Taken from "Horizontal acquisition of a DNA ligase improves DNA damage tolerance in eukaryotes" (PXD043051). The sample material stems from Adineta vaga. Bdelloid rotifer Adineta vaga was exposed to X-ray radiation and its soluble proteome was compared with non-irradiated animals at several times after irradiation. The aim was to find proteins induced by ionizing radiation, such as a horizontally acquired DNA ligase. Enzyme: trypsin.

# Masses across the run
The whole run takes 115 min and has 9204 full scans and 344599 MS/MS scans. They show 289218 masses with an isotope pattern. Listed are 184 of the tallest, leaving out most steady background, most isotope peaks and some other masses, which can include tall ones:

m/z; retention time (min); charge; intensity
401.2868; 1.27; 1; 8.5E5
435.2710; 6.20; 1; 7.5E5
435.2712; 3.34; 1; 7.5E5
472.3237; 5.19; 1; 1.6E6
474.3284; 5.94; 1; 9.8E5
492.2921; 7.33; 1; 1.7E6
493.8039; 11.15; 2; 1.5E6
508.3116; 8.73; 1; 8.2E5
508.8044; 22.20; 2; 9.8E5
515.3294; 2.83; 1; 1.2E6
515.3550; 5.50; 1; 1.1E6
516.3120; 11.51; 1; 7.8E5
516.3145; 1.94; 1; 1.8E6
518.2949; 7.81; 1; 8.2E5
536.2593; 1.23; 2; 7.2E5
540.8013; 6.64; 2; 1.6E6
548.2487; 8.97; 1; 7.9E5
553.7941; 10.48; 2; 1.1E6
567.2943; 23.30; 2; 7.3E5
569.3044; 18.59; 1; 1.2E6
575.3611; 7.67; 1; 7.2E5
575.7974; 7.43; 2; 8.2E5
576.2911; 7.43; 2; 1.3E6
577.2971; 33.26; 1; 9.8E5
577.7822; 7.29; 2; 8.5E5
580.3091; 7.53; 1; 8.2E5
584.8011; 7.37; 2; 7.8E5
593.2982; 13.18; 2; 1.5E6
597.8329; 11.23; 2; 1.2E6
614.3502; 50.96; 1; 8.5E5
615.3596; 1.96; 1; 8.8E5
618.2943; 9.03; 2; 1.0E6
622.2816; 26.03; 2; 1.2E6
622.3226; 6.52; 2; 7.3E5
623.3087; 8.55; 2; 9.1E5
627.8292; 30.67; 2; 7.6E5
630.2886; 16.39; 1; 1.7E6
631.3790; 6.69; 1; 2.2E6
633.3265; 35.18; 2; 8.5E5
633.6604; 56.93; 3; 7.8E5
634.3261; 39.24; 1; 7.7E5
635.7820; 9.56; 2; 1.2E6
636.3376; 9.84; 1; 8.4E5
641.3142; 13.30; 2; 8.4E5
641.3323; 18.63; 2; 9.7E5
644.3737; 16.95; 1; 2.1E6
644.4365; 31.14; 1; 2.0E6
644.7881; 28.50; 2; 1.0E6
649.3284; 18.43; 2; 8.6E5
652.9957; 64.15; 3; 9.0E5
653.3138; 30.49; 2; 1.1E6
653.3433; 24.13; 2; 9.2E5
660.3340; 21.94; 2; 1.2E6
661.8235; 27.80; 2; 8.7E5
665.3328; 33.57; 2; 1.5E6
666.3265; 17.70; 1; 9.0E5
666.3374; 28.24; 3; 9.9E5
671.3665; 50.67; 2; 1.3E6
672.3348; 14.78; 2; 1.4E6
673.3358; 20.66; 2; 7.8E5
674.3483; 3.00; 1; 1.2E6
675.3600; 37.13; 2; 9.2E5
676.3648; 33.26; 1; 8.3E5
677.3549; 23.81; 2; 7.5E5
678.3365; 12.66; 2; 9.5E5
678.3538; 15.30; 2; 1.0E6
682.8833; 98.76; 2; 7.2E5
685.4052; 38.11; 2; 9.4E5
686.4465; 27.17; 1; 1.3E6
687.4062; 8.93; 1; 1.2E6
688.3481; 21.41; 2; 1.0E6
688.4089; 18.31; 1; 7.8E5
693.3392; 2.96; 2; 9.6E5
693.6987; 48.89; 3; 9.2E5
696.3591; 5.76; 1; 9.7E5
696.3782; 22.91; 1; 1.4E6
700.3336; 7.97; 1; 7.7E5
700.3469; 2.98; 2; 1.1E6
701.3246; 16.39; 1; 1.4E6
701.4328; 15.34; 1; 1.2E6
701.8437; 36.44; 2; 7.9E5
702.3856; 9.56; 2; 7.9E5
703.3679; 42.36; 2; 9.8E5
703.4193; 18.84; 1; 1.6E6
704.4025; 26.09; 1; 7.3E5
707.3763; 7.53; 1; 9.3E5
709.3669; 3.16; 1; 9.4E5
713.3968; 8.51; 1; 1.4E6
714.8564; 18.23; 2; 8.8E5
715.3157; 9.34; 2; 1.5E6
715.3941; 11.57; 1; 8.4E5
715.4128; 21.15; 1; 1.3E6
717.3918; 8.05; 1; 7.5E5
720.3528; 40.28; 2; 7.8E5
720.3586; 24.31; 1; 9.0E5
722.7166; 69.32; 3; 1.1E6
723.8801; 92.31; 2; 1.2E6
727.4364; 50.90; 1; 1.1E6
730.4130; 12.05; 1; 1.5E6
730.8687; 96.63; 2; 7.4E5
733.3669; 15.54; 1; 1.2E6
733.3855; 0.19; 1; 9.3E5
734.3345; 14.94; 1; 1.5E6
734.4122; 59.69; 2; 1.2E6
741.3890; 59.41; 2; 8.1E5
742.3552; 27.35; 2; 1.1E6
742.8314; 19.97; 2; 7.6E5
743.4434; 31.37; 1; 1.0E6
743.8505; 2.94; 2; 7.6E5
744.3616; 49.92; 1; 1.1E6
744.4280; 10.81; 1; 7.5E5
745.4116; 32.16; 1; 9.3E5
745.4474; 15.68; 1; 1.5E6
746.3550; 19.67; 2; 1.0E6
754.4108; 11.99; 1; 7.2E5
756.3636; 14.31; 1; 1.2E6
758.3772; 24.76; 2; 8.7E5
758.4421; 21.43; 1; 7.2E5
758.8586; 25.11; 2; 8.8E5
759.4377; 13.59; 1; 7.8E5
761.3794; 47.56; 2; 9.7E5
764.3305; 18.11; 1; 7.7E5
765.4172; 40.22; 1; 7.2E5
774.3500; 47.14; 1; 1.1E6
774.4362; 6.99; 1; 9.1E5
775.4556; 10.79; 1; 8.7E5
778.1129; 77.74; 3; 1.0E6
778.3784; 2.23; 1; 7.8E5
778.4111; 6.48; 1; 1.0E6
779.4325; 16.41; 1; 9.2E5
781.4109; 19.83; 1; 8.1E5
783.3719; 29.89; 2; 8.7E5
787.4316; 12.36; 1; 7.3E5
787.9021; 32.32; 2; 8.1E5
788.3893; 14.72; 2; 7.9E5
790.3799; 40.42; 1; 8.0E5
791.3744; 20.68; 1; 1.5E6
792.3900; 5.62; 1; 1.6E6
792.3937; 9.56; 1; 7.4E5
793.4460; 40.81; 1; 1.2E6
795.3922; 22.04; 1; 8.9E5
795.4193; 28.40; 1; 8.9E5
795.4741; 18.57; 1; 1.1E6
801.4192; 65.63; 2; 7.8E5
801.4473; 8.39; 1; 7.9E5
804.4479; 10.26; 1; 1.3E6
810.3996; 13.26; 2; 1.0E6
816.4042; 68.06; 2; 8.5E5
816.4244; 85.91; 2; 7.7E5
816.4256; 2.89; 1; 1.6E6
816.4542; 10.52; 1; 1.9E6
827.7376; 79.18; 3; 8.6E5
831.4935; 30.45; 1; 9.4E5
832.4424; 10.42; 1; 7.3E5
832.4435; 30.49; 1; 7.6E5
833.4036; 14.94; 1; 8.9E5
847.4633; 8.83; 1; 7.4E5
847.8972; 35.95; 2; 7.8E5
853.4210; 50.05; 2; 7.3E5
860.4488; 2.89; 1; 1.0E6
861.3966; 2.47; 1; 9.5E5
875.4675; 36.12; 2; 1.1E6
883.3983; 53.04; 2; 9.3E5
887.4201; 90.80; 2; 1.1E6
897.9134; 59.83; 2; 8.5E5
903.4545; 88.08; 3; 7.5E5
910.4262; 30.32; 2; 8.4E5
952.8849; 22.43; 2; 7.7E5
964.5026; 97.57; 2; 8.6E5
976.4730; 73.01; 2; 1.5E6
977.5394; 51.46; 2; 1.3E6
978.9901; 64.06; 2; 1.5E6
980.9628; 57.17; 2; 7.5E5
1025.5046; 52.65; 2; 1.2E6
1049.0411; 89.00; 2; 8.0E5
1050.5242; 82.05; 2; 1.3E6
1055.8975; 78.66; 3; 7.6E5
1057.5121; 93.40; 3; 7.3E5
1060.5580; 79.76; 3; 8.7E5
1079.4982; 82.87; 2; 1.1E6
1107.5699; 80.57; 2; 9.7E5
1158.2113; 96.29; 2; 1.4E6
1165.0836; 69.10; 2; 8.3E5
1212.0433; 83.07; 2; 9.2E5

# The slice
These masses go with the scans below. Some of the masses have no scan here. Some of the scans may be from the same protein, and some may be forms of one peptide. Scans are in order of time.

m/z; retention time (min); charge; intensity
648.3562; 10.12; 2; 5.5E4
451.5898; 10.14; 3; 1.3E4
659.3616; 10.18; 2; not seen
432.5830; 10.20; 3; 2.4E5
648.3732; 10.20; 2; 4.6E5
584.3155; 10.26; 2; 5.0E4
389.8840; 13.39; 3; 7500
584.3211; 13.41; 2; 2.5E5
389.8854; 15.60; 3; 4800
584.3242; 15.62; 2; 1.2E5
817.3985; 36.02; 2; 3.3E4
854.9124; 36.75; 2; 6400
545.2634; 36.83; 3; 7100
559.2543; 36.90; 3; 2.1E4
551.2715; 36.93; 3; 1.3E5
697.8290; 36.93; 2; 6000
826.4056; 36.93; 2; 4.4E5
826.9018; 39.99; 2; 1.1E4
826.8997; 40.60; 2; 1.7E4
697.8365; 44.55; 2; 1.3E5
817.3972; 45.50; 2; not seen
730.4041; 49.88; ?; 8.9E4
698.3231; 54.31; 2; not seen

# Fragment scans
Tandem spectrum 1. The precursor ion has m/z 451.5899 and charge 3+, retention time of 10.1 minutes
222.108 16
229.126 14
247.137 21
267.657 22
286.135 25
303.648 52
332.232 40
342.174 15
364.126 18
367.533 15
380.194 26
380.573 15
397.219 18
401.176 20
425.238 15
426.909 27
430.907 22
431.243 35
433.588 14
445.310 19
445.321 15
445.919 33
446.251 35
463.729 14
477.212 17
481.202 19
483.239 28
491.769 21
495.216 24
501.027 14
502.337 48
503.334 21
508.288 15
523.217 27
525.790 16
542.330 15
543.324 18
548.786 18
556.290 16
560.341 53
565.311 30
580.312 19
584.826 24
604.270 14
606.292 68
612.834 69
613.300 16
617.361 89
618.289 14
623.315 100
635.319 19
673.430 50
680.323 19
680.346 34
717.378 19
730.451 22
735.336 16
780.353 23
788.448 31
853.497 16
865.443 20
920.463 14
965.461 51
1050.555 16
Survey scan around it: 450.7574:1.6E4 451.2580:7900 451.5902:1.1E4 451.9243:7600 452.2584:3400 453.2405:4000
Labelled peaks: y2 +K[Carbamidomethyl]K at 332.232; y3 +L at 445.310; y4 +G at 502.337; y5 +D at 617.361; y6 +I at 730.451; y8^2 +HD at 491.769; y9^2 +E at 556.290; y10^2 +L at 612.834; b4 at 508.288; b5 +D at 623.315; b5-17 at 606.292; b5-17^2 at 303.648; p-17^3 at 445.919; int(LEH) at 380.194; int(HDID) at 481.202; p-17^3 M+1 at 446.251
Possible sequences:
* KLEHDIDGLK[Carbamidomethyl]K: leaning
* KLEHDIDGLKK[Carbamidomethyl]: doubtful
Protein: Myosin heavy chain (EDS130_LOCUS17796, A0A814KYG7, Adineta ricciae), if the peptide is right

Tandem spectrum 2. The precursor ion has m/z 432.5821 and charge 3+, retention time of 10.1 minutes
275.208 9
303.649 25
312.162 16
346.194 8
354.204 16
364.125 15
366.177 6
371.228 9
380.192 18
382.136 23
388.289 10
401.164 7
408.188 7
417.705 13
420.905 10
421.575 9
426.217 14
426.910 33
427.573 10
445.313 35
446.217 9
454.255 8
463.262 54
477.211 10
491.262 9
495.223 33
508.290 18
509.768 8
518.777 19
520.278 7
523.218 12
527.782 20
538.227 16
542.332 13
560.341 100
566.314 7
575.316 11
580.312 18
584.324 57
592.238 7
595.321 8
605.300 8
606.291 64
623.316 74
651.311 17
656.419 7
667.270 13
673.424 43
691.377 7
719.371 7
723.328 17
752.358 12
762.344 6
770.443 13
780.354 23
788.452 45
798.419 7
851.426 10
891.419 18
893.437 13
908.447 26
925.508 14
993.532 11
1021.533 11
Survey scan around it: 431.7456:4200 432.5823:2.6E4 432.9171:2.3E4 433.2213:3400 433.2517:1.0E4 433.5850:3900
Labelled peaks: y2 +KK at 275.208; y3 +L at 388.289; y4 +G at 445.313; y5 +D at 560.341; y6 +I at 673.424; y7 +D at 788.452; y8 +H at 925.508; y8^2 at 463.262; y9^2 +E at 527.782; y10^2 +L at 584.324; b3 +KLE at 371.228; b4 +H at 508.290; b5 +D at 623.316; b5^2 at 312.162; b7 +ID at 851.426; b7^2 at 426.217; b8 +G at 908.447; b9 +L at 1021.533; b10^2 +K at 575.316; y5-18 at 542.332; y7-18 at 770.443; y8-18^2 at 454.255; y9-18^2 at 518.777; b3-17 at 354.204; b4-17 at 491.262; b5-18 at 605.300; b5-17 at 606.291; b5-17^2 at 303.649; b6-17 at 719.371; b7-17^2 at 417.705; b8-17 at 891.419; b8-17^2 at 446.217; b10-18^2 at 566.314; a5 at 595.321; a9 at 993.532; p-17^3 at 426.910; int(EHD-18) at 364.125; int(HDI) at 366.177; int(LEH) at 380.192; int(EHD) at 382.136; int(DIDG) at 401.164; int(LEHD) at 495.223
Possible sequences:
* KLEHDIDGLKK: confident
Protein: Myosin heavy chain (EDS130_LOCUS17796, A0A814KYG7, Adineta ricciae)

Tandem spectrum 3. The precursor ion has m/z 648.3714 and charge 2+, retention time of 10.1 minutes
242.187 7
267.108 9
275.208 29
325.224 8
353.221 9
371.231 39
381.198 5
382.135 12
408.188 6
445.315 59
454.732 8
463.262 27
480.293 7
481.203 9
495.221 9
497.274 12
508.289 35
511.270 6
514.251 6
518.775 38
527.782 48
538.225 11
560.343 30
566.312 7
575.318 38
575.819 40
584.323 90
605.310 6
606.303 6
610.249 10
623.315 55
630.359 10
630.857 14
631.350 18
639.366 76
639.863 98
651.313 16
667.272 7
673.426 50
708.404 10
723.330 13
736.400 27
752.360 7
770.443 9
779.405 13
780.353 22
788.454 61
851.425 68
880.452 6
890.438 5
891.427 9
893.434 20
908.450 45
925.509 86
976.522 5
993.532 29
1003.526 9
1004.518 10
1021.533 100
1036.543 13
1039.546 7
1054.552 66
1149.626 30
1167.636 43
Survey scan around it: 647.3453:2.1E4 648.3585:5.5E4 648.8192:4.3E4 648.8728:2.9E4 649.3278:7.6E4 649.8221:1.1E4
Same neutral mass as scan 2, at another charge and at about the same time. Shared peaks include that scan's y4, y5, y6, y7, y8, y8^2, y9^2 and y10^2.
Labelled peaks: y2 +KK at 275.208; y4 +GL at 445.315; y5 +D at 560.343; y6 +I at 673.426; y7 +D at 788.454; y8 +H at 925.509; y8^2 at 463.262; y9 +E at 1054.552; y9^2 at 527.782; y10 +L at 1167.636; y10^2 at 584.323; b2 +KL at 242.187; b3 +E at 371.231; b4 +H at 508.289; b5 +D at 623.315; b6 +I at 736.400; b7 +D at 851.425; b8 +G at 908.450; b8^2 at 454.732; b9 +L at 1021.533; b9^2 at 511.270; b10 +K at 1149.626; b10^2 at 575.318; y7-18 at 770.443; y9-18 at 1036.543; y9-18^2 at 518.775; b3-18 at 353.221; b5-18 at 605.310; b8-18 at 890.438; b8-17 at 891.427; b9-18 at 1003.526; b9-17 at 1004.518; b10-18^2 at 566.312; a4 at 480.293; a6 at 708.404; a8 at 880.452; a9 at 993.532; p-18^2 at 639.366; p-17^2 at 639.863; int(EH) at 267.108; int(EHD) at 382.135; int(HDID) at 481.203; int(LEHD) at 495.221; b10^2 M+1 at 575.819
Possible sequences:
* KLEHDIDGLKK: confident
Protein: Myosin heavy chain (EDS130_LOCUS17796, A0A814KYG7, Adineta ricciae)

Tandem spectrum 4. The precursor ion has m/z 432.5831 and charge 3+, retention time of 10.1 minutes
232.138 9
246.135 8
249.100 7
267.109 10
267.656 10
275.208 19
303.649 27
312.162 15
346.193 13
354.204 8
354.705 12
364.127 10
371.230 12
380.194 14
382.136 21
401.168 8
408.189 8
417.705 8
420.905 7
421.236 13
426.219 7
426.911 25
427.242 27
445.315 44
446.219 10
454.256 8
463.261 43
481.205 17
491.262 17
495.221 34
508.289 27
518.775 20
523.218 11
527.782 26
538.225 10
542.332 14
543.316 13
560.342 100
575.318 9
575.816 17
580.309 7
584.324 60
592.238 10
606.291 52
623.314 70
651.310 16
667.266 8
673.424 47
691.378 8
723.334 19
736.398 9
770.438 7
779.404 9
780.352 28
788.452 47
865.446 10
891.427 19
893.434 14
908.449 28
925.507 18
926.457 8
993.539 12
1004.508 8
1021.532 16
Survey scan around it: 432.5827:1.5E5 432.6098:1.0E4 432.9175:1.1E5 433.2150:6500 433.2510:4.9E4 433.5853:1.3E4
Same neutral mass as scan 3, in a different charge state and at about the same time. The peaks in common include scan 3's y4, y5, y6, y7, y8, y8^2, y9^2 and y10^2.
Labelled peaks: y2 +KK at 275.208; y4 +GL at 445.315; y5 +D at 560.342; y6 +I at 673.424; y7 +D at 788.452; y8 +H at 925.507; y8^2 at 463.261; y9^2 +E at 527.782; y10^2 +L at 584.324; b3 +KLE at 371.230; b4 +H at 508.289; b5 +D at 623.314; b5^2 at 312.162; b6 +I at 736.398; b7^2 +D at 426.219; b8 +G at 908.449; b9 +L at 1021.532; b10^2 +K at 575.318; y5-18 at 542.332; y5-17 at 543.316; y7-18 at 770.438; y8-18^2 at 454.256; y9-18^2 at 518.775; y10-17^2 at 575.816; b3-17 at 354.204; b4-17 at 491.262; b4-17^2 at 246.135; b5-17 at 606.291; b5-17^2 at 303.649; b7-17^2 at 417.705; b8-17 at 891.427; b8-17^2 at 446.219; b9-17 at 1004.508; a9 at 993.539; p-17^3 at 426.911; int(EH-18) at 249.100; int(EH) at 267.109; int(EHD-18) at 364.127; int(LEH) at 380.194; int(EHD) at 382.136; int(DIDG) at 401.168; int(HDID) at 481.205; int(LEHD) at 495.221; p-17^3 M+1 at 427.242
Possible sequences:
* KLEHDIDGLKK: confident
Protein: Myosin heavy chain (EDS130_LOCUS17796, A0A814KYG7, Adineta ricciae)

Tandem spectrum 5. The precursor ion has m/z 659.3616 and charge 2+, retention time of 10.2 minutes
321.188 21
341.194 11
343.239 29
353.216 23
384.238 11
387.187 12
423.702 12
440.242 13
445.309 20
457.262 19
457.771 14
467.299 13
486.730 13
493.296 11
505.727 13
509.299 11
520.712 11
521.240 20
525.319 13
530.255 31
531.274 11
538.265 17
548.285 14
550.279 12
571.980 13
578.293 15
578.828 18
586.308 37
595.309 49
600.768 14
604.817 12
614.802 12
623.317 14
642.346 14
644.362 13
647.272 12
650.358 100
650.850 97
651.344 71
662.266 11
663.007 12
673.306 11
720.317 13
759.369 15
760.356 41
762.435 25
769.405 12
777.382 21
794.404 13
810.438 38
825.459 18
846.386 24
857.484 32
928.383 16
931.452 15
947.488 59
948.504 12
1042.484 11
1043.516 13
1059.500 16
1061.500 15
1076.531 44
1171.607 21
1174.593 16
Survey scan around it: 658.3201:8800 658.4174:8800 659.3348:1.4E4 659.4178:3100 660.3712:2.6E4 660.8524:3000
Relative to scan 3, the neutral mass is about 21.98 Da heavier. Shared peaks include that scan's b5 and y4. Shifted by that mass, divided by the ion's charge: that scan's b9 to 1043.516, b10 to 1171.607, b10^2 to 586.308, y7 to 810.438, y8 to 947.488.
Labelled peaks: y4 at 445.309; y7 +DID[Cation:Na] at 810.438; y8 +H at 947.488; y9 +E at 1076.531; y10^2 +L at 595.309; b5 at 623.317; b9 at 1043.516; b10 +K at 1171.607; b10^2 at 586.308; y9-17 at 1059.500; y9-17^2 at 530.255; b3-18 at 353.216; a3 at 343.239; p-18^2 at 650.358; p-17^2 at 650.850
Possible sequences:
* KLEHDIDGLKK and a sodium ion in place of a proton (+21.982 Da), position not fixed by the fragments: fairly confident
Protein: Myosin heavy chain (EDS130_LOCUS17796, A0A814KYG7, Adineta ricciae)

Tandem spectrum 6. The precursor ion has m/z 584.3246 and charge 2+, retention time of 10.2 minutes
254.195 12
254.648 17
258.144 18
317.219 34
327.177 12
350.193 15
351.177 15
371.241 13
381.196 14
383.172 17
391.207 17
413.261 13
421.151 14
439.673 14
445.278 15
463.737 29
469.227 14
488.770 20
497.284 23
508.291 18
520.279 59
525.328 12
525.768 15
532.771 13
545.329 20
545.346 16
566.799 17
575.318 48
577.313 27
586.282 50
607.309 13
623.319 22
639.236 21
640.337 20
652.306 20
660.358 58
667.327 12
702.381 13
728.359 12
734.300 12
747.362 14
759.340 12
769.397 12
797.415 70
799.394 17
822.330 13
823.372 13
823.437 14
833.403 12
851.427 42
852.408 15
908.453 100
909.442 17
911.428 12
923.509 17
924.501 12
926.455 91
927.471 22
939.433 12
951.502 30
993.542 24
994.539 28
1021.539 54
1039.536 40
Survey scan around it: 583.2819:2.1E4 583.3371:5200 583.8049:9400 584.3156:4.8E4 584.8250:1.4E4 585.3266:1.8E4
Relative to scan 2, the neutral mass is about 128.09 Da lighter. Shared peaks include scan 2's b4, b5, b7, b8 and b9. Moved by the same mass, divided by the ion's charge: that scan's y4 to 317.219 (y3 here), y6 to 545.329 (y5 here), y7 to 660.358 (y6 here), y8 to 797.415 (y7 here), y9^2 to 463.737 (y8^2 here).
Labelled peaks: y3 +GLK at 317.219; y5 +ID at 545.329; y6 +D at 660.358; y7 +H at 797.415; y8 +E at 926.455; y8^2 at 463.737; y9 +L at 1039.536; y9^2 at 520.279; b4 at 508.291; b5 +D at 623.319; b7 +ID at 851.427; b8 +G at 908.453; b9 +L at 1021.539; y8-17 at 909.442; b7-18 at 833.403; a7 at 823.437; a9 at 993.542; p-18^2 at 575.318; a9 M+1 at 994.539
Possible sequences:
* KLEHDIDGLK: confident
Protein: Myosin heavy chain (EDS130_LOCUS17796, A0A814KYG7, Adineta ricciae)

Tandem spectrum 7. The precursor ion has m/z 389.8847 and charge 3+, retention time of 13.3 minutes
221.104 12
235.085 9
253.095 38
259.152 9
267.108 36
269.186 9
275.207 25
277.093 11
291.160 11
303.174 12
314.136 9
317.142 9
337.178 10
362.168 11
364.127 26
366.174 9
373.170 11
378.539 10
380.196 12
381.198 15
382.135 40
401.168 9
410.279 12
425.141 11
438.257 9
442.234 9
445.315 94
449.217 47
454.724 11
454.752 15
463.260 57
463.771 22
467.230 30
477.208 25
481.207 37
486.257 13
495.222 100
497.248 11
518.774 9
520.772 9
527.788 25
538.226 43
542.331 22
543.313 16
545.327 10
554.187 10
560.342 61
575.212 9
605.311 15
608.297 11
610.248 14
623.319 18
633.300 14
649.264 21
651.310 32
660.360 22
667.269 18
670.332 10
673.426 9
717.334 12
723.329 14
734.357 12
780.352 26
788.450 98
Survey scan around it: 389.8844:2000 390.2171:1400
Relative to scan 2, this peptide measures about 128.09 Da lighter. Shared peaks include that scan's y2, y4, y5, y6, y7, y8^2 and y9^2. Moved by the same mass, divided by the ion's charge: scan 2's b4 to 380.196 (b3 here), b5 to 495.222 (b4 here), b7 to 723.329 (b6 here), b7^2 to 362.168 (b6^2 here), b8 to 780.352 (b7 here).
Labelled peaks: y2 +KK at 275.207; y4 +GL at 445.315; y5 +D at 560.342; y6 +I at 673.426; y7 +D at 788.450; y8^2 +H at 463.260; y9^2 +E at 527.788; b3 +LEH at 380.196; b4 +D at 495.222; b5 +I at 608.297; b6 +D at 723.329; b6^2 at 362.168; b7 +G at 780.352; y5-18 at 542.331; y5-17 at 543.313; y8-17^2 at 454.752; y9-18^2 at 518.774; b4-18 at 477.208; a4 at 467.230; int(HD) at 253.095; int(EH) at 267.108; int(EHD-18) at 364.127; int(EHD) at 382.135; int(DIDG) at 401.168; int(HDID) at 481.207
Possible sequences:
* LEHDIDGLKK: confident
Protein: Myosin heavy chain (EDS130_LOCUS17796, A0A814KYG7, Adineta ricciae)

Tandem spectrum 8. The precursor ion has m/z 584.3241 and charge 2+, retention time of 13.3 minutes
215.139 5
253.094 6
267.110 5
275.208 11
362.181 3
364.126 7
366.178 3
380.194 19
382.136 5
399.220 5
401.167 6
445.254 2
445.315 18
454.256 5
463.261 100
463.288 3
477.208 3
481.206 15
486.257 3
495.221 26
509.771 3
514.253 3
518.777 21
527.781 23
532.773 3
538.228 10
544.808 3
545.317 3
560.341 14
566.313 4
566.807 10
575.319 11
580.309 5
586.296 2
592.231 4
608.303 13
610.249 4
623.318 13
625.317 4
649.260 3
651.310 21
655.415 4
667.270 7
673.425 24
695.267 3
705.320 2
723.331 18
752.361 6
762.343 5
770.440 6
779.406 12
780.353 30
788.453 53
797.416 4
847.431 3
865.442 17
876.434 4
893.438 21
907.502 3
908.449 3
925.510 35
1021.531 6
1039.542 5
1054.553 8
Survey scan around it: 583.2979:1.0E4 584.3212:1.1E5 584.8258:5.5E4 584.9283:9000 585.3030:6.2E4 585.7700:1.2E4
The same neutral mass as scan 7, in a different charge state and at about the same time. Shared peaks include that scan's b7, y2, y4, y5, y6, y7, y8^2 and y9^2.
Labelled peaks: y2 +KK at 275.208; y4 +GL at 445.315; y5 +D at 560.341; y6 +I at 673.425; y7 +D at 788.453; y8 +H at 925.510; y8^2 at 463.261; y9 +E at 1054.553; y9^2 at 527.781; b3 +LEH at 380.194; b4 +D at 495.221; b5 +I at 608.303; b6 +D at 723.331; b7 +G at 780.353; b8 +L at 893.438; b9 +K at 1021.531; y6-18 at 655.415; y7-18 at 770.440; y8-18 at 907.502; y8-18^2 at 454.256; y9-18^2 at 518.777; b3-18 at 362.181; b4-18 at 477.208; b6-18 at 705.320; b7-18 at 762.343; a2 at 215.139; a5 at 580.309; a7 at 752.361; a8 at 865.442; p-18^2 at 575.319; int(HD) at 253.094; int(EH) at 267.110; int(EHD-18) at 364.126; int(HDI) at 366.178; int(EHD) at 382.136; int(DIDG) at 401.167; int(HDID) at 481.206
Possible sequences:
* LEHDIDGLKK: confident
Protein: Myosin heavy chain (EDS130_LOCUS17796, A0A814KYG7, Adineta ricciae)

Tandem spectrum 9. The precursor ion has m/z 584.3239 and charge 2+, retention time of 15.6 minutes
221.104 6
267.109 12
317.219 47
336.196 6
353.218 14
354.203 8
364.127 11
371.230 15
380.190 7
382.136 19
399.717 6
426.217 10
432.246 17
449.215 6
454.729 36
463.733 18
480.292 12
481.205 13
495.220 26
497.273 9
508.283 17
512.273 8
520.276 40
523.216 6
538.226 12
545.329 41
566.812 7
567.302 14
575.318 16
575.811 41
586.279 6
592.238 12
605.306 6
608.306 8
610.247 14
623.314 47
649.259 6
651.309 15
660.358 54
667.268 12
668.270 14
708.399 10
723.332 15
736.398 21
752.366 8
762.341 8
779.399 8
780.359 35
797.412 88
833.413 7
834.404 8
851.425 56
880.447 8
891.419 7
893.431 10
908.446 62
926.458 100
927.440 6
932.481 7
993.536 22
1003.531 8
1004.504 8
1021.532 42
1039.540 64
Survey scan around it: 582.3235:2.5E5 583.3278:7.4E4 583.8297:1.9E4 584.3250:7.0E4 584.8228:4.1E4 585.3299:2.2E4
The same precursor as scan 6, but 5 min later. The peaks in common include scan 6's y3, y5, y6, y7, y8, y8^2, y9 and y9^2.
Labelled peaks: y3 +GLK at 317.219; y4 +D at 432.246; y5 +I at 545.329; y6 +D at 660.358; y7 +H at 797.412; y8 +E at 926.458; y8^2 at 463.733; y9 +L at 1039.540; y9^2 at 520.276; b3 +KLE at 371.230; b4 +H at 508.283; b5 +D at 623.314; b6 +I at 736.398; b7 +D at 851.425; b7^2 at 426.217; b8 +G at 908.446; b8^2 at 454.729; b9 +L at 1021.532; y7-18 at 779.399; b3-18 at 353.218; b3-17 at 354.203; b5-18 at 605.306; b7-18 at 833.413; b7-17 at 834.404; b8-17 at 891.419; b9-18 at 1003.531; b9-17 at 1004.504; a4 at 480.292; a6 at 708.399; a8 at 880.447; a9 at 993.536; p-18^2 at 575.318; p-17^2 at 575.811; int(EH) at 267.109; int(EHD-18) at 364.127; int(LEH) at 380.190; int(EHD) at 382.136; int(HDID) at 481.205; int(LEHD) at 495.220
Possible sequences:
* KLEHDIDGLK: confident
Protein: Myosin heavy chain (EDS130_LOCUS17796, A0A814KYG7, Adineta ricciae)

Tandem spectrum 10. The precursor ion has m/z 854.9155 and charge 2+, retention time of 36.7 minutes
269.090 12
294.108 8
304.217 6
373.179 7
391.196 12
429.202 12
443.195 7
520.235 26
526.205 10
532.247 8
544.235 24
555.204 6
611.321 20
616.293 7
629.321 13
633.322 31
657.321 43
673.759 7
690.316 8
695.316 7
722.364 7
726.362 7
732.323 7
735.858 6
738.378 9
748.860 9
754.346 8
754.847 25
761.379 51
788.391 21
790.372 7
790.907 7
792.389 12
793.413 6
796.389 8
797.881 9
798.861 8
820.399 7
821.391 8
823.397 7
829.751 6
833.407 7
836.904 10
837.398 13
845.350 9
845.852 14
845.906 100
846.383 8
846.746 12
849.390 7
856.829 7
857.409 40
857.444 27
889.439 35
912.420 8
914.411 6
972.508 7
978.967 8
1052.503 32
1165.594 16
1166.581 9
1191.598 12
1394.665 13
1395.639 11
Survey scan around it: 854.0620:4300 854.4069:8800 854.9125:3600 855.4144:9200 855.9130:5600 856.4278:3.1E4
Labelled peaks: y3 +SER at 391.196; y4 +E at 520.235; y5 +L at 633.322; y6 +Q at 761.379; y7 +Q at 889.439; y8 +Y at 1052.503; y9 +I at 1165.594; y11 +ND at 1394.665; b3 +EK[Carbamidomethyl]N at 429.202; b4 +D at 544.235; b5 +I at 657.321; b6 +Y at 820.399; y3-18 at 373.179; y5-17 at 616.293; a6 at 792.389; p-18^2 at 845.906; p-17^2 at 846.383
Possible sequences:
* EK[Carbamidomethyl]NDIYQQLESER: tentative
* [Carbamidomethyl]-EKNDIYQQLESER: doubtful
* [Carbamidomethyl]-EKNDLYQQLESER: doubtful
Protein: Myosin heavy chain (EDS130_LOCUS17796, A0A814KYG7, Adineta ricciae), if the peptide is right

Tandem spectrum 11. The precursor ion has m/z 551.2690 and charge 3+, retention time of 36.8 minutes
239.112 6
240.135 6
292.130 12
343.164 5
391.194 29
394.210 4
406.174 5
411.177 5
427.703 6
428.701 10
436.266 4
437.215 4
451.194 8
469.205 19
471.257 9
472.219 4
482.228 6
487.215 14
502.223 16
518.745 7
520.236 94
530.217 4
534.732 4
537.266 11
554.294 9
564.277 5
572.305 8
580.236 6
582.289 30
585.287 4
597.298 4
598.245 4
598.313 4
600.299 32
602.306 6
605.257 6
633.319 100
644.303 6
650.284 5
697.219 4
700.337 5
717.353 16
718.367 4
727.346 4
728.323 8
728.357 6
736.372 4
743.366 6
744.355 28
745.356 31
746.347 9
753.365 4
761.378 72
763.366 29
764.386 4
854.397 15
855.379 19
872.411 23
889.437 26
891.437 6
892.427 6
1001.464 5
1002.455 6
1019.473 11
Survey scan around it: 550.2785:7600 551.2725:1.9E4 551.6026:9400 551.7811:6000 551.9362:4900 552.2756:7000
Labelled peaks: y3 +SER at 391.194; y4 +E at 520.236; y5 +L at 633.319; y6 +Q at 761.378; y7 +Q at 889.437; b4 at 487.215; b5 +I at 600.299; b6 +Y at 763.366; b8 +QQ at 1019.473; y4-18 at 502.223; y6-18 at 743.366; y6-17 at 744.355; y7-17 at 872.411; y12-17^2 at 753.365; b2-18 at 240.135; b4-18 at 469.205; b5-18 at 582.289; b6-18 at 745.356; b8-18 at 1001.464; b8-17 at 1002.455; a5 at 572.305; int(YQ) at 292.130; int(NDI) at 343.164; int(KNDI) at 471.257
Possible sequences:
* EKNDIYQQLESER: tentative
* EKNDLYQQLESER: tentative
Protein: Myosin heavy chain (EDS130_LOCUS17796, A0A814KYG7, Adineta ricciae)

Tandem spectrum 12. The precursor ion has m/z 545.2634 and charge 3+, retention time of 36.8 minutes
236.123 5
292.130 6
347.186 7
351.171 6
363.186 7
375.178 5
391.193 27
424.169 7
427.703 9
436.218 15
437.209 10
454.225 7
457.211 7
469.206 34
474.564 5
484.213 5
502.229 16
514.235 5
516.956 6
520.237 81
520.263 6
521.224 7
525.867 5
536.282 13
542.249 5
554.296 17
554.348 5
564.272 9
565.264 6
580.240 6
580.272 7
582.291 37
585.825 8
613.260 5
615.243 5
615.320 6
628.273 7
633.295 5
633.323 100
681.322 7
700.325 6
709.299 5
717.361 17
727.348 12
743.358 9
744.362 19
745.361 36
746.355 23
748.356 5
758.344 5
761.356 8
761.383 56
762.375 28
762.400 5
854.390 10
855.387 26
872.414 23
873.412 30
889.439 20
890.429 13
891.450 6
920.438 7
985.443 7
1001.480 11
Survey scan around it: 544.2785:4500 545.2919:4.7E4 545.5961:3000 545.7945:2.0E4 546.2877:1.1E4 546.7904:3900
Labelled peaks: y3 +SER at 391.193; y4 +E at 520.237; y5 +L at 633.323; y6 +Q at 761.383; y7 +Q at 889.439; b4 at 469.206; b5 +I at 582.291; b6 +Y at 745.361; b7 +Q at 873.412; b7^2 at 437.209; b8 +Q at 1001.480; y4-18 at 502.229; y5-18 at 615.320; y6-18 at 743.358; y6-17 at 744.362; y7-17 at 872.414; y7-18^2 at 436.218; b5-18 at 564.272; b5-17 at 565.264; b6-18 at 727.348; a5 at 554.296; a6 at 717.361; int(YQ) at 292.130
Possible sequences:
* [Glu->pyro-Glu]-EKNDIYQQLESER: doubtful
* [Glu->pyro-Glu]-EKNDLYQQLESER: doubtful
Protein: Myosin heavy chain (EDS130_LOCUS17796, A0A814KYG7, Adineta ricciae), if the peptide is right

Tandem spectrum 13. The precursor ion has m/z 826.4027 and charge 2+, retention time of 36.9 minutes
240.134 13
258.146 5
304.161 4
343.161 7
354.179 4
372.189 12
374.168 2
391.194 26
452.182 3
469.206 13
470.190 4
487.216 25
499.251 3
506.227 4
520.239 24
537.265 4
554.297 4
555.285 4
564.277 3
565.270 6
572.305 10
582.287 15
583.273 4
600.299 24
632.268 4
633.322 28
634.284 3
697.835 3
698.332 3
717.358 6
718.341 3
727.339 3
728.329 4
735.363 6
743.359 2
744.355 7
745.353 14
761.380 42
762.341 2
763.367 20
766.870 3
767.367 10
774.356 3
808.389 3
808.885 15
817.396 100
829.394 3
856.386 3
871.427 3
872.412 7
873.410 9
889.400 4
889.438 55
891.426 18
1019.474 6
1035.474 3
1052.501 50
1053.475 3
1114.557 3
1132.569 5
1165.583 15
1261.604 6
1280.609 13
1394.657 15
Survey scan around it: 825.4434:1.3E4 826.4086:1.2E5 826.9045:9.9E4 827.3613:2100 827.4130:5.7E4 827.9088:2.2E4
Labelled peaks: y2 +ER at 304.161; y3 +S at 391.194; y4 +E at 520.239; y5 +L at 633.322; y6 +Q at 761.380; y7 +Q at 889.438; y8 +Y at 1052.501; y9 +I at 1165.583; y10 +D at 1280.609; y11 +N at 1394.657; y11^2 at 697.835; b2 +EK at 258.146; b3 +N at 372.189; b4 +D at 487.216; b5 +I at 600.299; b6 +Y at 763.367; b7 +Q at 891.426; b8 +Q at 1019.474; b9 +L at 1132.569; b10 +E at 1261.604; y3-17 at 374.168; y6-18 at 743.359; y6-17 at 744.355; y7-18 at 871.427; y7-17 at 872.412; y8-17 at 1035.474; b2-18 at 240.134; b3-18 at 354.179; b4-18 at 469.206; b4-17 at 470.190; b5-18 at 582.287; b5-17 at 583.273; b6-18 at 745.353; b7-18 at 873.410; b9-18 at 1114.557; a5 at 572.305; p-18^2 at 817.396; int(NDI) at 343.161; int(QQLE) at 499.251; int(NDIY) at 506.227; y11^2 M+1 at 698.332
Possible sequences:
* EKNDIYQQLESER: tentative
* EKNDLYQQLESER: tentative
Protein: Myosin heavy chain (EDS130_LOCUS17796, A0A814KYG7, Adineta ricciae)

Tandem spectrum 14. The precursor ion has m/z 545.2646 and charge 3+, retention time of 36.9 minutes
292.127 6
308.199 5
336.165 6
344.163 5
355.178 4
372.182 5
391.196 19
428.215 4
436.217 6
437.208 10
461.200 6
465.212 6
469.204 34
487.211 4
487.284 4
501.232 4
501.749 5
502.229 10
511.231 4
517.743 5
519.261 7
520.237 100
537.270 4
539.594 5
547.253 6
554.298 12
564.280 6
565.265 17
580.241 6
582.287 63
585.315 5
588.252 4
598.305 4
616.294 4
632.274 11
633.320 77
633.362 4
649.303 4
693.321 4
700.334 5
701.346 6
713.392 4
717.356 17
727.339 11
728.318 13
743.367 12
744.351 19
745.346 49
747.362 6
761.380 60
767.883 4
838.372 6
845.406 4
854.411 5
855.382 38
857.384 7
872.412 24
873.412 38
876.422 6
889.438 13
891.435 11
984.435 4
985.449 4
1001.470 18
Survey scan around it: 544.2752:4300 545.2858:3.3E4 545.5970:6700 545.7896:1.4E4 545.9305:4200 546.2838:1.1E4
Labelled peaks: y3 +SER at 391.196; y4 +E at 520.237; y5 +L at 633.320; y6 +Q at 761.380; y7 +Q at 889.438; b4 at 469.204; b5 +I at 582.287; b6 +Y at 745.346; b7 +Q at 873.412; b7^2 at 437.208; b8 +Q at 1001.470; b8^2 at 501.232; y4-18 at 502.229; y5-17 at 616.294; y6-18 at 743.367; y6-17 at 744.351; y6-18^2 at 372.182; y7-17 at 872.412; y7-18^2 at 436.217; y8-18^2 at 517.743; b3-18 at 336.165; b5-18 at 564.280; b5-17 at 565.265; b6-18 at 727.339; b6-17 at 728.318; b8-17 at 984.435; a6 at 717.356; p-17^3 at 539.594; int(YQ) at 292.127
Possible sequences:
* E[Dehydrated]KNDIYQQLESER: tentative
* EKND[Dehydrated]IYQQLESER: doubtful
* EKND[Dehydrated]LYQQLESER: doubtful
Protein: Myosin heavy chain (EDS130_LOCUS17796, A0A814KYG7, Adineta ricciae)

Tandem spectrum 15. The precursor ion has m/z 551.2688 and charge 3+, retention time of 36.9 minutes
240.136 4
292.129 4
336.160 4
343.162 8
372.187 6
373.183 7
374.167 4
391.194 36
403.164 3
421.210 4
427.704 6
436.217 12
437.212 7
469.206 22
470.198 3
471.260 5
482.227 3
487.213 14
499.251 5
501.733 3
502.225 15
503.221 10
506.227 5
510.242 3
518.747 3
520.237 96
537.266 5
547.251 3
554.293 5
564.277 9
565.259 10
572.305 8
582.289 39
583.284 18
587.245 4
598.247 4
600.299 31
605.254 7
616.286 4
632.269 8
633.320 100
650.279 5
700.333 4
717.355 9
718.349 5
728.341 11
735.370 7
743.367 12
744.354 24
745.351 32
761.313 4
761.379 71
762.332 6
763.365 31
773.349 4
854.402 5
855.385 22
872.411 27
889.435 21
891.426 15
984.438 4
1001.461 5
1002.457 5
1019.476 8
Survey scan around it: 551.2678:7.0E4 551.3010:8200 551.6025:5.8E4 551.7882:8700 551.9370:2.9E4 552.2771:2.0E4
Labelled peaks: y3 +SER at 391.194; y4 +E at 520.237; y5 +L at 633.320; y6 +Q at 761.379; y7 +Q at 889.435; b3 +EKN at 372.187; b4 +D at 487.213; b5 +I at 600.299; b6 +Y at 763.365; b7 +Q at 891.426; b8 +Q at 1019.476; b8^2 at 510.242; y3-18 at 373.183; y3-17 at 374.167; y4-18 at 502.225; y5-17 at 616.286; y6-18 at 743.367; y6-17 at 744.354; y7-17 at 872.411; y7-18^2 at 436.217; b2-18 at 240.136; b4-18 at 469.206; b5-18 at 582.289; b6-18 at 745.351; b7-18^2 at 437.212; b8-18 at 1001.461; b8-17 at 1002.457; b8-17^2 at 501.733; a5 at 572.305; a6 at 735.370; int(YQ) at 292.129; int(NDI) at 343.162; int(KNDI) at 471.260; int(QQLE) at 499.251; int(NDIY) at 506.227
Possible sequences:
* EKNDIYQQLESER: tentative
* EKNDLYQQLESER: tentative
Protein: Myosin heavy chain (EDS130_LOCUS17796, A0A814KYG7, Adineta ricciae)

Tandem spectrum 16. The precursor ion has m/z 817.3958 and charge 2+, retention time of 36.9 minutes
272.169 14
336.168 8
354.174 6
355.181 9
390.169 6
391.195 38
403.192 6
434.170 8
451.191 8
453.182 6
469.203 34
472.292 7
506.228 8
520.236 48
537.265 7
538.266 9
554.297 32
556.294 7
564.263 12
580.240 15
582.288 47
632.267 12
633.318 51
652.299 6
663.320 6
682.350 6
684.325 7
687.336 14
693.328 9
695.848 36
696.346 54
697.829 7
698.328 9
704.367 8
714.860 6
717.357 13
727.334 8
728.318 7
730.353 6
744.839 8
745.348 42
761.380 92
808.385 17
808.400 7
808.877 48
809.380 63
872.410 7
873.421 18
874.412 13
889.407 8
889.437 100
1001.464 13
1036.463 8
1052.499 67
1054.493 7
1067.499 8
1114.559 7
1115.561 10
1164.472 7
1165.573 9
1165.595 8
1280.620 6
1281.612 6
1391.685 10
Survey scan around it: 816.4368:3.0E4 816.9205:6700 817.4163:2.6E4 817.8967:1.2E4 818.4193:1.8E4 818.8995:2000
Labelled peaks: y3 +SER at 391.195; y4 +E at 520.236; y5 +L at 633.318; y6 +Q at 761.380; y7 +Q at 889.437; y8 +Y at 1052.499; y9 +I at 1165.595; y10 +D at 1280.620; y11^2 +N at 697.829; b3 +[Glu->pyro-Glu]-EKN at 354.174; b4 +D at 469.203; b5 +I at 582.288; b6 +Y at 745.348; b7 +Q at 873.421; b8 +Q at 1001.464; b9 +L at 1114.559; y7-17 at 872.410; b3-18 at 336.168; b4-18 at 451.191; b6-18 at 727.334; b6-17 at 728.318; a5 at 554.297; a6 at 717.357; p-18^2 at 808.385; p-17^2 at 808.877; int(NDIY) at 506.228; y11^2 M+1 at 698.328; p-17^2 M+1 at 809.380; y10 M+1 at 1281.612
Possible sequences:
* [Glu->pyro-Glu]-EKNDIYQQLESER: doubtful
* [Glu->pyro-Glu]-EKNDLYQQLESER: doubtful
Protein: Myosin heavy chain (EDS130_LOCUS17796, A0A814KYG7, Adineta ricciae), if the peptide is right

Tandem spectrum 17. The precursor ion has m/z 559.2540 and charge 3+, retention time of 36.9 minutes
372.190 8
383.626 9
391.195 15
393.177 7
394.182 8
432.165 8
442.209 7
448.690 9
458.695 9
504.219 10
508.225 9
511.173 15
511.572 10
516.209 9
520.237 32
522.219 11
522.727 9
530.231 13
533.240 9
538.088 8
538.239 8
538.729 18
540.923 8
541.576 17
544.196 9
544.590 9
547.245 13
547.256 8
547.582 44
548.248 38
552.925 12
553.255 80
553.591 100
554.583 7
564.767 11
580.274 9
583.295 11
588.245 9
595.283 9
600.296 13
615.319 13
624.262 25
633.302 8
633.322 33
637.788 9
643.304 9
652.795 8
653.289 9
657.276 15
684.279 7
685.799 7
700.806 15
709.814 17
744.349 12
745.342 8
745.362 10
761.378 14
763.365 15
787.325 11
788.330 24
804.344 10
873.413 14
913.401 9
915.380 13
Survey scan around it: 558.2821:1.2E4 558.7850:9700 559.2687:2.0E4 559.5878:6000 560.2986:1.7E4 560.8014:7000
Labelled peaks: y3 +SER at 391.195; y4 +E at 520.237; y5 +L at 633.322; y6 +Q at 761.378; y9^2 +IYQ at 583.295; y10^2 +D[Cation:Al] at 652.795; y11^2 +N at 709.814; b3 +EKN at 372.190; b4 +D[Cation:Al] at 511.173; b5 +I at 624.262; b6 +Y at 787.325; b7 +Q at 915.380; b8^2 +Q at 522.219; y5-18 at 615.319; y6-17 at 744.349; y11-18^2 at 700.806; p-18^3 at 553.255; int(D[Cation:Al]IYQ) at 544.196; p-18^3 M+1 at 553.591
Possible sequences:
* EKNDIYQQLESER with an aluminium ion in place of three protons (+23.958 Da) (unlocalised): tentative
* EKNDLYQQLESER and an aluminium ion in place of three protons (+23.958 Da), position not fixed by the fragments: tentative
Protein: Myosin heavy chain (EDS130_LOCUS17796, A0A814KYG7, Adineta ricciae)

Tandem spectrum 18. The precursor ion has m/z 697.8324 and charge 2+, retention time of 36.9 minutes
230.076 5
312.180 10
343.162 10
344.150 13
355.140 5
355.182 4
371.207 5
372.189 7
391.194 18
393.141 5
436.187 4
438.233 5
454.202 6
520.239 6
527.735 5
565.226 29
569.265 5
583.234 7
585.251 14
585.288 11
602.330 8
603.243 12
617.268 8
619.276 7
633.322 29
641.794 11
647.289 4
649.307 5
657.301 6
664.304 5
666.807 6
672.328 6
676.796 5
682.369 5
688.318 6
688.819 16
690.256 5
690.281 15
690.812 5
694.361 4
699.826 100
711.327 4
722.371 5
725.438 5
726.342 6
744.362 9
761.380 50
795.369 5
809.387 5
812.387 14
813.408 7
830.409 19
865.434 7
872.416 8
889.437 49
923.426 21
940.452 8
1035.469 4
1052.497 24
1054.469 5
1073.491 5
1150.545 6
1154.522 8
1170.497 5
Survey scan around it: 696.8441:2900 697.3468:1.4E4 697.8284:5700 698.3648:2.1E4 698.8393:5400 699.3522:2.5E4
Labelled peaks: y3 +SER at 391.194; y4 +E at 520.239; y5 +L at 633.322; y6 +Q at 761.380; y7 +Q at 889.437; y8 +Y at 1052.497; b2 +ND at 230.076; b3 +I at 343.162; y6-17 at 744.362; y6-18^2 at 372.189; y7-17 at 872.416; y8-17 at 1035.469; b9-18 at 1073.491; p-18^2 at 688.819
Possible sequences:
* NDIYQQLESER: tentative
* NDLYQQLESER: tentative
Protein: Myosin heavy chain (EDS130_LOCUS17796, A0A814KYG7, Adineta ricciae)

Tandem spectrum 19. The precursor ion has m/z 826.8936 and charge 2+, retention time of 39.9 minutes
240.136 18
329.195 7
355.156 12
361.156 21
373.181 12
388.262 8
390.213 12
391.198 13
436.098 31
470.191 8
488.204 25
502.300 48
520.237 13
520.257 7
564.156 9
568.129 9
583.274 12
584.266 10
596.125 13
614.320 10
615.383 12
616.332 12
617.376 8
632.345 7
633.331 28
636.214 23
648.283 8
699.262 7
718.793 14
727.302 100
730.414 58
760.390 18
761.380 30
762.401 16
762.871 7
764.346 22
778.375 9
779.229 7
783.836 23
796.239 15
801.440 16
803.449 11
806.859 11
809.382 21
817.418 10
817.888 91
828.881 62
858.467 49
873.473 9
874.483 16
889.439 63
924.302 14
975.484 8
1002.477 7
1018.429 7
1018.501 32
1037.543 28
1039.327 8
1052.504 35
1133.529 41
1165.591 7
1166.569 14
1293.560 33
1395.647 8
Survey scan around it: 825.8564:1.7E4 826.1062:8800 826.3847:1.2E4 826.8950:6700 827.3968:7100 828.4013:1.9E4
Labelled peaks: y3 +SER at 391.198; y4 +E at 520.237; y5 +L at 633.331; y6 +Q at 761.380; y7 +Q at 889.439; y8 +Y at 1052.504; y9 +I at 1165.591; y11 +N[Deamidated]D at 1395.647; b4 at 488.204; b6 +IY at 764.346; y3-18 at 373.181; b2-18 at 240.136; b3-18 at 355.156; b4-18 at 470.191; b5-18 at 583.274; b5-17 at 584.266; p-18^2 at 817.888
Possible sequences:
* EKN[Deamidated]DIYQQLESER: tentative
* EKN[Deamidated]DLYQQLESER: tentative
Protein: Myosin heavy chain (EDS130_LOCUS17796, A0A814KYG7, Adineta ricciae)

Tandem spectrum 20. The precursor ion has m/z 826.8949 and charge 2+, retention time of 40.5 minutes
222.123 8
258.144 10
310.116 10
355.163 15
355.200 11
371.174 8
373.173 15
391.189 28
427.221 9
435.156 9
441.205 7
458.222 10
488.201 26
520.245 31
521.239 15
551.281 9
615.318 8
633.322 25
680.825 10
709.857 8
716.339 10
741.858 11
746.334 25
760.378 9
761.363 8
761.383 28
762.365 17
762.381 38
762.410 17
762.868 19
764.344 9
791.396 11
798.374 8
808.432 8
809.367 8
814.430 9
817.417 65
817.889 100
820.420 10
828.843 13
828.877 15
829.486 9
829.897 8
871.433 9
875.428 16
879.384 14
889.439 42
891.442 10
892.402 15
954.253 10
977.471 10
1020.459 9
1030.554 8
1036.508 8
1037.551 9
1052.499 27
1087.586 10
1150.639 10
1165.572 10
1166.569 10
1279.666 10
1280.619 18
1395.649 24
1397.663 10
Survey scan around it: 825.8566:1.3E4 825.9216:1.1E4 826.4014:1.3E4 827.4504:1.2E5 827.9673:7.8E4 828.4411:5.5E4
Labelled peaks: y3 +SER at 391.189; y4 +E at 520.245; y5 +L at 633.322; y6 +Q at 761.383; y7 +Q at 889.439; y8 +Y at 1052.499; y9 +I at 1165.572; y10 +D at 1280.619; y11 +N[Deamidated] at 1395.649; y12^2 +K at 762.365; b2 +EK at 258.144; b3 +N[Deamidated] at 373.173; b4 +D at 488.201; b6 +IY at 764.344; b7 +Q at 892.402; b8 +Q at 1020.459; y5-18 at 615.318; y7-18 at 871.433; b3-18 at 355.163; b6-18 at 746.334; p-18^2 at 817.889; int(QLES) at 458.222; y12^2 M+1 at 762.868; y9 M+1 at 1166.569
Possible sequences:
* EKN[Deamidated]DIYQQLESER: tentative
* EKN[Deamidated]DLYQQLESER: tentative
Protein: Myosin heavy chain (EDS130_LOCUS17796, A0A814KYG7, Adineta ricciae)

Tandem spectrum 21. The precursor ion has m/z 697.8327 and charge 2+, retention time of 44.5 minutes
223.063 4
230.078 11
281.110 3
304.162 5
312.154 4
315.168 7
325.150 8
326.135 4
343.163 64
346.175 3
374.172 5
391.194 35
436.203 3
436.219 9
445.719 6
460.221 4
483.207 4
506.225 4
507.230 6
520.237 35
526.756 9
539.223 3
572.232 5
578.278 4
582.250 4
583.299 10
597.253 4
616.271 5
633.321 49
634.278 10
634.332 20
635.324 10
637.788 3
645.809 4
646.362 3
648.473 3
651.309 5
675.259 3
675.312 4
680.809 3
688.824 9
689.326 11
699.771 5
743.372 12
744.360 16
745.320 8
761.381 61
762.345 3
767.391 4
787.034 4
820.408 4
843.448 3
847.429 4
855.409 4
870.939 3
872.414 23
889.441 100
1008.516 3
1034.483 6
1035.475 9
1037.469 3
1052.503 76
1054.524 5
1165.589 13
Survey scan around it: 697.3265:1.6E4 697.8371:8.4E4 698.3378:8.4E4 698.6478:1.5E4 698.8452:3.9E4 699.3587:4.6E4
Labelled peaks: y2 +ER at 304.162; y3 +S at 391.194; y4 +E at 520.237; y5 +L at 633.321; y6 +Q at 761.381; y7 +Q at 889.441; y8 +Y at 1052.503; y8^2 at 526.756; y9 +I at 1165.589; y9^2 at 583.299; b2 +ND at 230.078; b3 +I at 343.163; b4 +Y at 506.225; b6 +QQ at 762.345; y3-17 at 374.172; y6-18 at 743.372; y6-17 at 744.360; y7-17 at 872.414; y7-18^2 at 436.219; y8-17 at 1035.475; b3-18 at 325.150; b3-17 at 326.135; b5-18 at 616.271; b6-17 at 745.320; a3 at 315.168; p-18^2 at 688.824; p-17^2 at 689.326
Possible sequences:
* NDIYQQLESER: tentative
* NDLYQQLESER: tentative
Protein: Myosin heavy chain (EDS130_LOCUS17796, A0A814KYG7, Adineta ricciae)

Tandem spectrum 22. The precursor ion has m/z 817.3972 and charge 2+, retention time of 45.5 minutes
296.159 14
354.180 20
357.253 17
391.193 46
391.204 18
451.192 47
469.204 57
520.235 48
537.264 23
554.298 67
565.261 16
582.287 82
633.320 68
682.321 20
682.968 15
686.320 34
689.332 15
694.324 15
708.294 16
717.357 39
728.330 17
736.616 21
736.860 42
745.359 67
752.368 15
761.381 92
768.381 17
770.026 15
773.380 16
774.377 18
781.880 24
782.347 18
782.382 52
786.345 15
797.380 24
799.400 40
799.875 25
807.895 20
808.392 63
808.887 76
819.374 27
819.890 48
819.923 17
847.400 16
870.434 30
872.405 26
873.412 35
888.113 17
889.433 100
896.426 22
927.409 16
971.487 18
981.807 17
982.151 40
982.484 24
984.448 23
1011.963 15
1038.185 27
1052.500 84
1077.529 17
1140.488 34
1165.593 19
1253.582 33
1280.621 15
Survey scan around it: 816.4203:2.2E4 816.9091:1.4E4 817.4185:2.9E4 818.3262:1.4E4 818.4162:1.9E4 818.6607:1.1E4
Labelled peaks: y3 +SER at 391.193; y4 +E at 520.235; y5 +L at 633.320; y6 +Q at 761.381; y7 +Q at 889.433; y8 +Y at 1052.500; y9 +I at 1165.593; y10 +D at 1280.621; b3 +[Glu->pyro-Glu]-EKN at 354.180; b4 +D at 469.204; b5 +I at 582.287; b6 +Y at 745.359; b7 +Q at 873.412; y7-17 at 872.405; b4-18 at 451.192; b5-17 at 565.261; b6-17 at 728.330; b8-17 at 984.448; a6 at 717.357; p-18^2 at 808.392; p-17^2 at 808.887
Possible sequences:
* [Glu->pyro-Glu]-EKNDIYQQLESER: doubtful
* [Glu->pyro-Glu]-EKNDLYQQLESER: doubtful
Protein: Myosin heavy chain (EDS130_LOCUS17796, A0A814KYG7, Adineta ricciae), if the peptide is right

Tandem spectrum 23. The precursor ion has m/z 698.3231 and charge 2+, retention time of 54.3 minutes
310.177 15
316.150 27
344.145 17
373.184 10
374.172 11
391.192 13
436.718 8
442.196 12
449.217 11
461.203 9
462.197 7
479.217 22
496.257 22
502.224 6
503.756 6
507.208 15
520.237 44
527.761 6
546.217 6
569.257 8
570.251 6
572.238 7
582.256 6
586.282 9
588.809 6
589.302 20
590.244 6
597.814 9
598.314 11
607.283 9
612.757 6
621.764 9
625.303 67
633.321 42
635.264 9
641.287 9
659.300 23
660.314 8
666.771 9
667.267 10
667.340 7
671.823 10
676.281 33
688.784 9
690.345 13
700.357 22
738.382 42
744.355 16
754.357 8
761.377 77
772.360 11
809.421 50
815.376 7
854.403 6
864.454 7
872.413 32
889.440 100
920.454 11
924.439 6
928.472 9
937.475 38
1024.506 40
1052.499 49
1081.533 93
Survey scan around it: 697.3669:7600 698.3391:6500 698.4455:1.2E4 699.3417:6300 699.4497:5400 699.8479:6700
Labelled peaks: y3 +SER at 391.192; y4 +E at 520.237; y5 +L at 633.321; y6 +Q at 761.377; y7 +Q at 889.440; y8 +Y at 1052.499; b3 +N[Deamidated]DI at 344.145; b4 +Y at 507.208; b5 +Q at 635.264; y3-18 at 373.184; y3-17 at 374.172; y4-18 at 502.224; y6-17 at 744.355; y7-17 at 872.413; a3 at 316.150
Possible sequences:
* N[Deamidated]DIYQQLESER: tentative
* N[Deamidated]DLYQQLESER: tentative
Protein: Myosin heavy chain (EDS130_LOCUS17796, A0A814KYG7, Adineta ricciae)

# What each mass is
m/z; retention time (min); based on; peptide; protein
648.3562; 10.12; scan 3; KLEHDIDGLKK; Myosin heavy chain (A0A814KYG7)
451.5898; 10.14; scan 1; KLEHDIDGLK[Carbamidomethyl]K (uncertain); Myosin heavy chain (A0A814KYG7), if the peptide is right
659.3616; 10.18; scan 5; KLEHDIDGLKK, carrying a sodium ion in place of a proton (+21.982 Da) at an undetermined site; Myosin heavy chain (A0A814KYG7)
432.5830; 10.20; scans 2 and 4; KLEHDIDGLKK; Myosin heavy chain (A0A814KYG7)
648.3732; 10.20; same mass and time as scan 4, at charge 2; KLEHDIDGLKK; Myosin heavy chain (A0A814KYG7)
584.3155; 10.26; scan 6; KLEHDIDGLK; Myosin heavy chain (A0A814KYG7)
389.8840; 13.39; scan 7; LEHDIDGLKK; Myosin heavy chain (A0A814KYG7)
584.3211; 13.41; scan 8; LEHDIDGLKK; Myosin heavy chain (A0A814KYG7)
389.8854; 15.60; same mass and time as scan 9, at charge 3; KLEHDIDGLK; Myosin heavy chain (A0A814KYG7)
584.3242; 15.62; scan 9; KLEHDIDGLK; Myosin heavy chain (A0A814KYG7)
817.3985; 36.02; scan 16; [Glu->pyro-Glu]-EKNDIYQQLESER (only a guess); Myosin heavy chain (A0A814KYG7), if the peptide is right
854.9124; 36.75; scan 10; EK[Carbamidomethyl]NDIYQQLESER (uncertain); Myosin heavy chain (A0A814KYG7), if the peptide is right
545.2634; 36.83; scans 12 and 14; E[Dehydrated]KNDIYQQLESER (site uncertain); Myosin heavy chain (A0A814KYG7)
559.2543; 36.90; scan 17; EKNDIYQQLESER and an aluminium ion in place of three protons (+23.958 Da), position not fixed by the fragments (I or L uncertain); Myosin heavy chain (A0A814KYG7)
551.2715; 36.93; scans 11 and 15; EKNDIYQQLESER (I or L uncertain); Myosin heavy chain (A0A814KYG7)
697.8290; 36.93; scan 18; NDIYQQLESER (I or L uncertain); Myosin heavy chain (A0A814KYG7)
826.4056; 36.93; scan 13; EKNDIYQQLESER (I or L uncertain); Myosin heavy chain (A0A814KYG7)
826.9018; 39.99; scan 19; EKN[Deamidated]DIYQQLESER (I or L uncertain); Myosin heavy chain (A0A814KYG7)
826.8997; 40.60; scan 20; EKN[Deamidated]DIYQQLESER (I or L uncertain); Myosin heavy chain (A0A814KYG7)
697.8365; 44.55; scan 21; NDIYQQLESER (I or L uncertain); Myosin heavy chain (A0A814KYG7)
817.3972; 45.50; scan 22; [Glu->pyro-Glu]-EKNDIYQQLESER (only a guess); Myosin heavy chain (A0A814KYG7), if the peptide is right
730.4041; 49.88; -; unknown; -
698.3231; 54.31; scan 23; N[Deamidated]DIYQQLESER (I or L uncertain); Myosin heavy chain (A0A814KYG7)

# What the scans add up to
- Scans 2, 3, 4, 5, 6, 7, 8, 9, 11, 13, 14, 15, 17, 18, 19, 20, 21 and 23: 5 peptides of Myosin heavy chain (EDS130_LOCUS17796, A0A814KYG7, Adineta ricciae). These scans cover residues 889-901 and 948-958 of its 2309 residues. Scans 1, 10, 12, 16 and 22 may belong here too.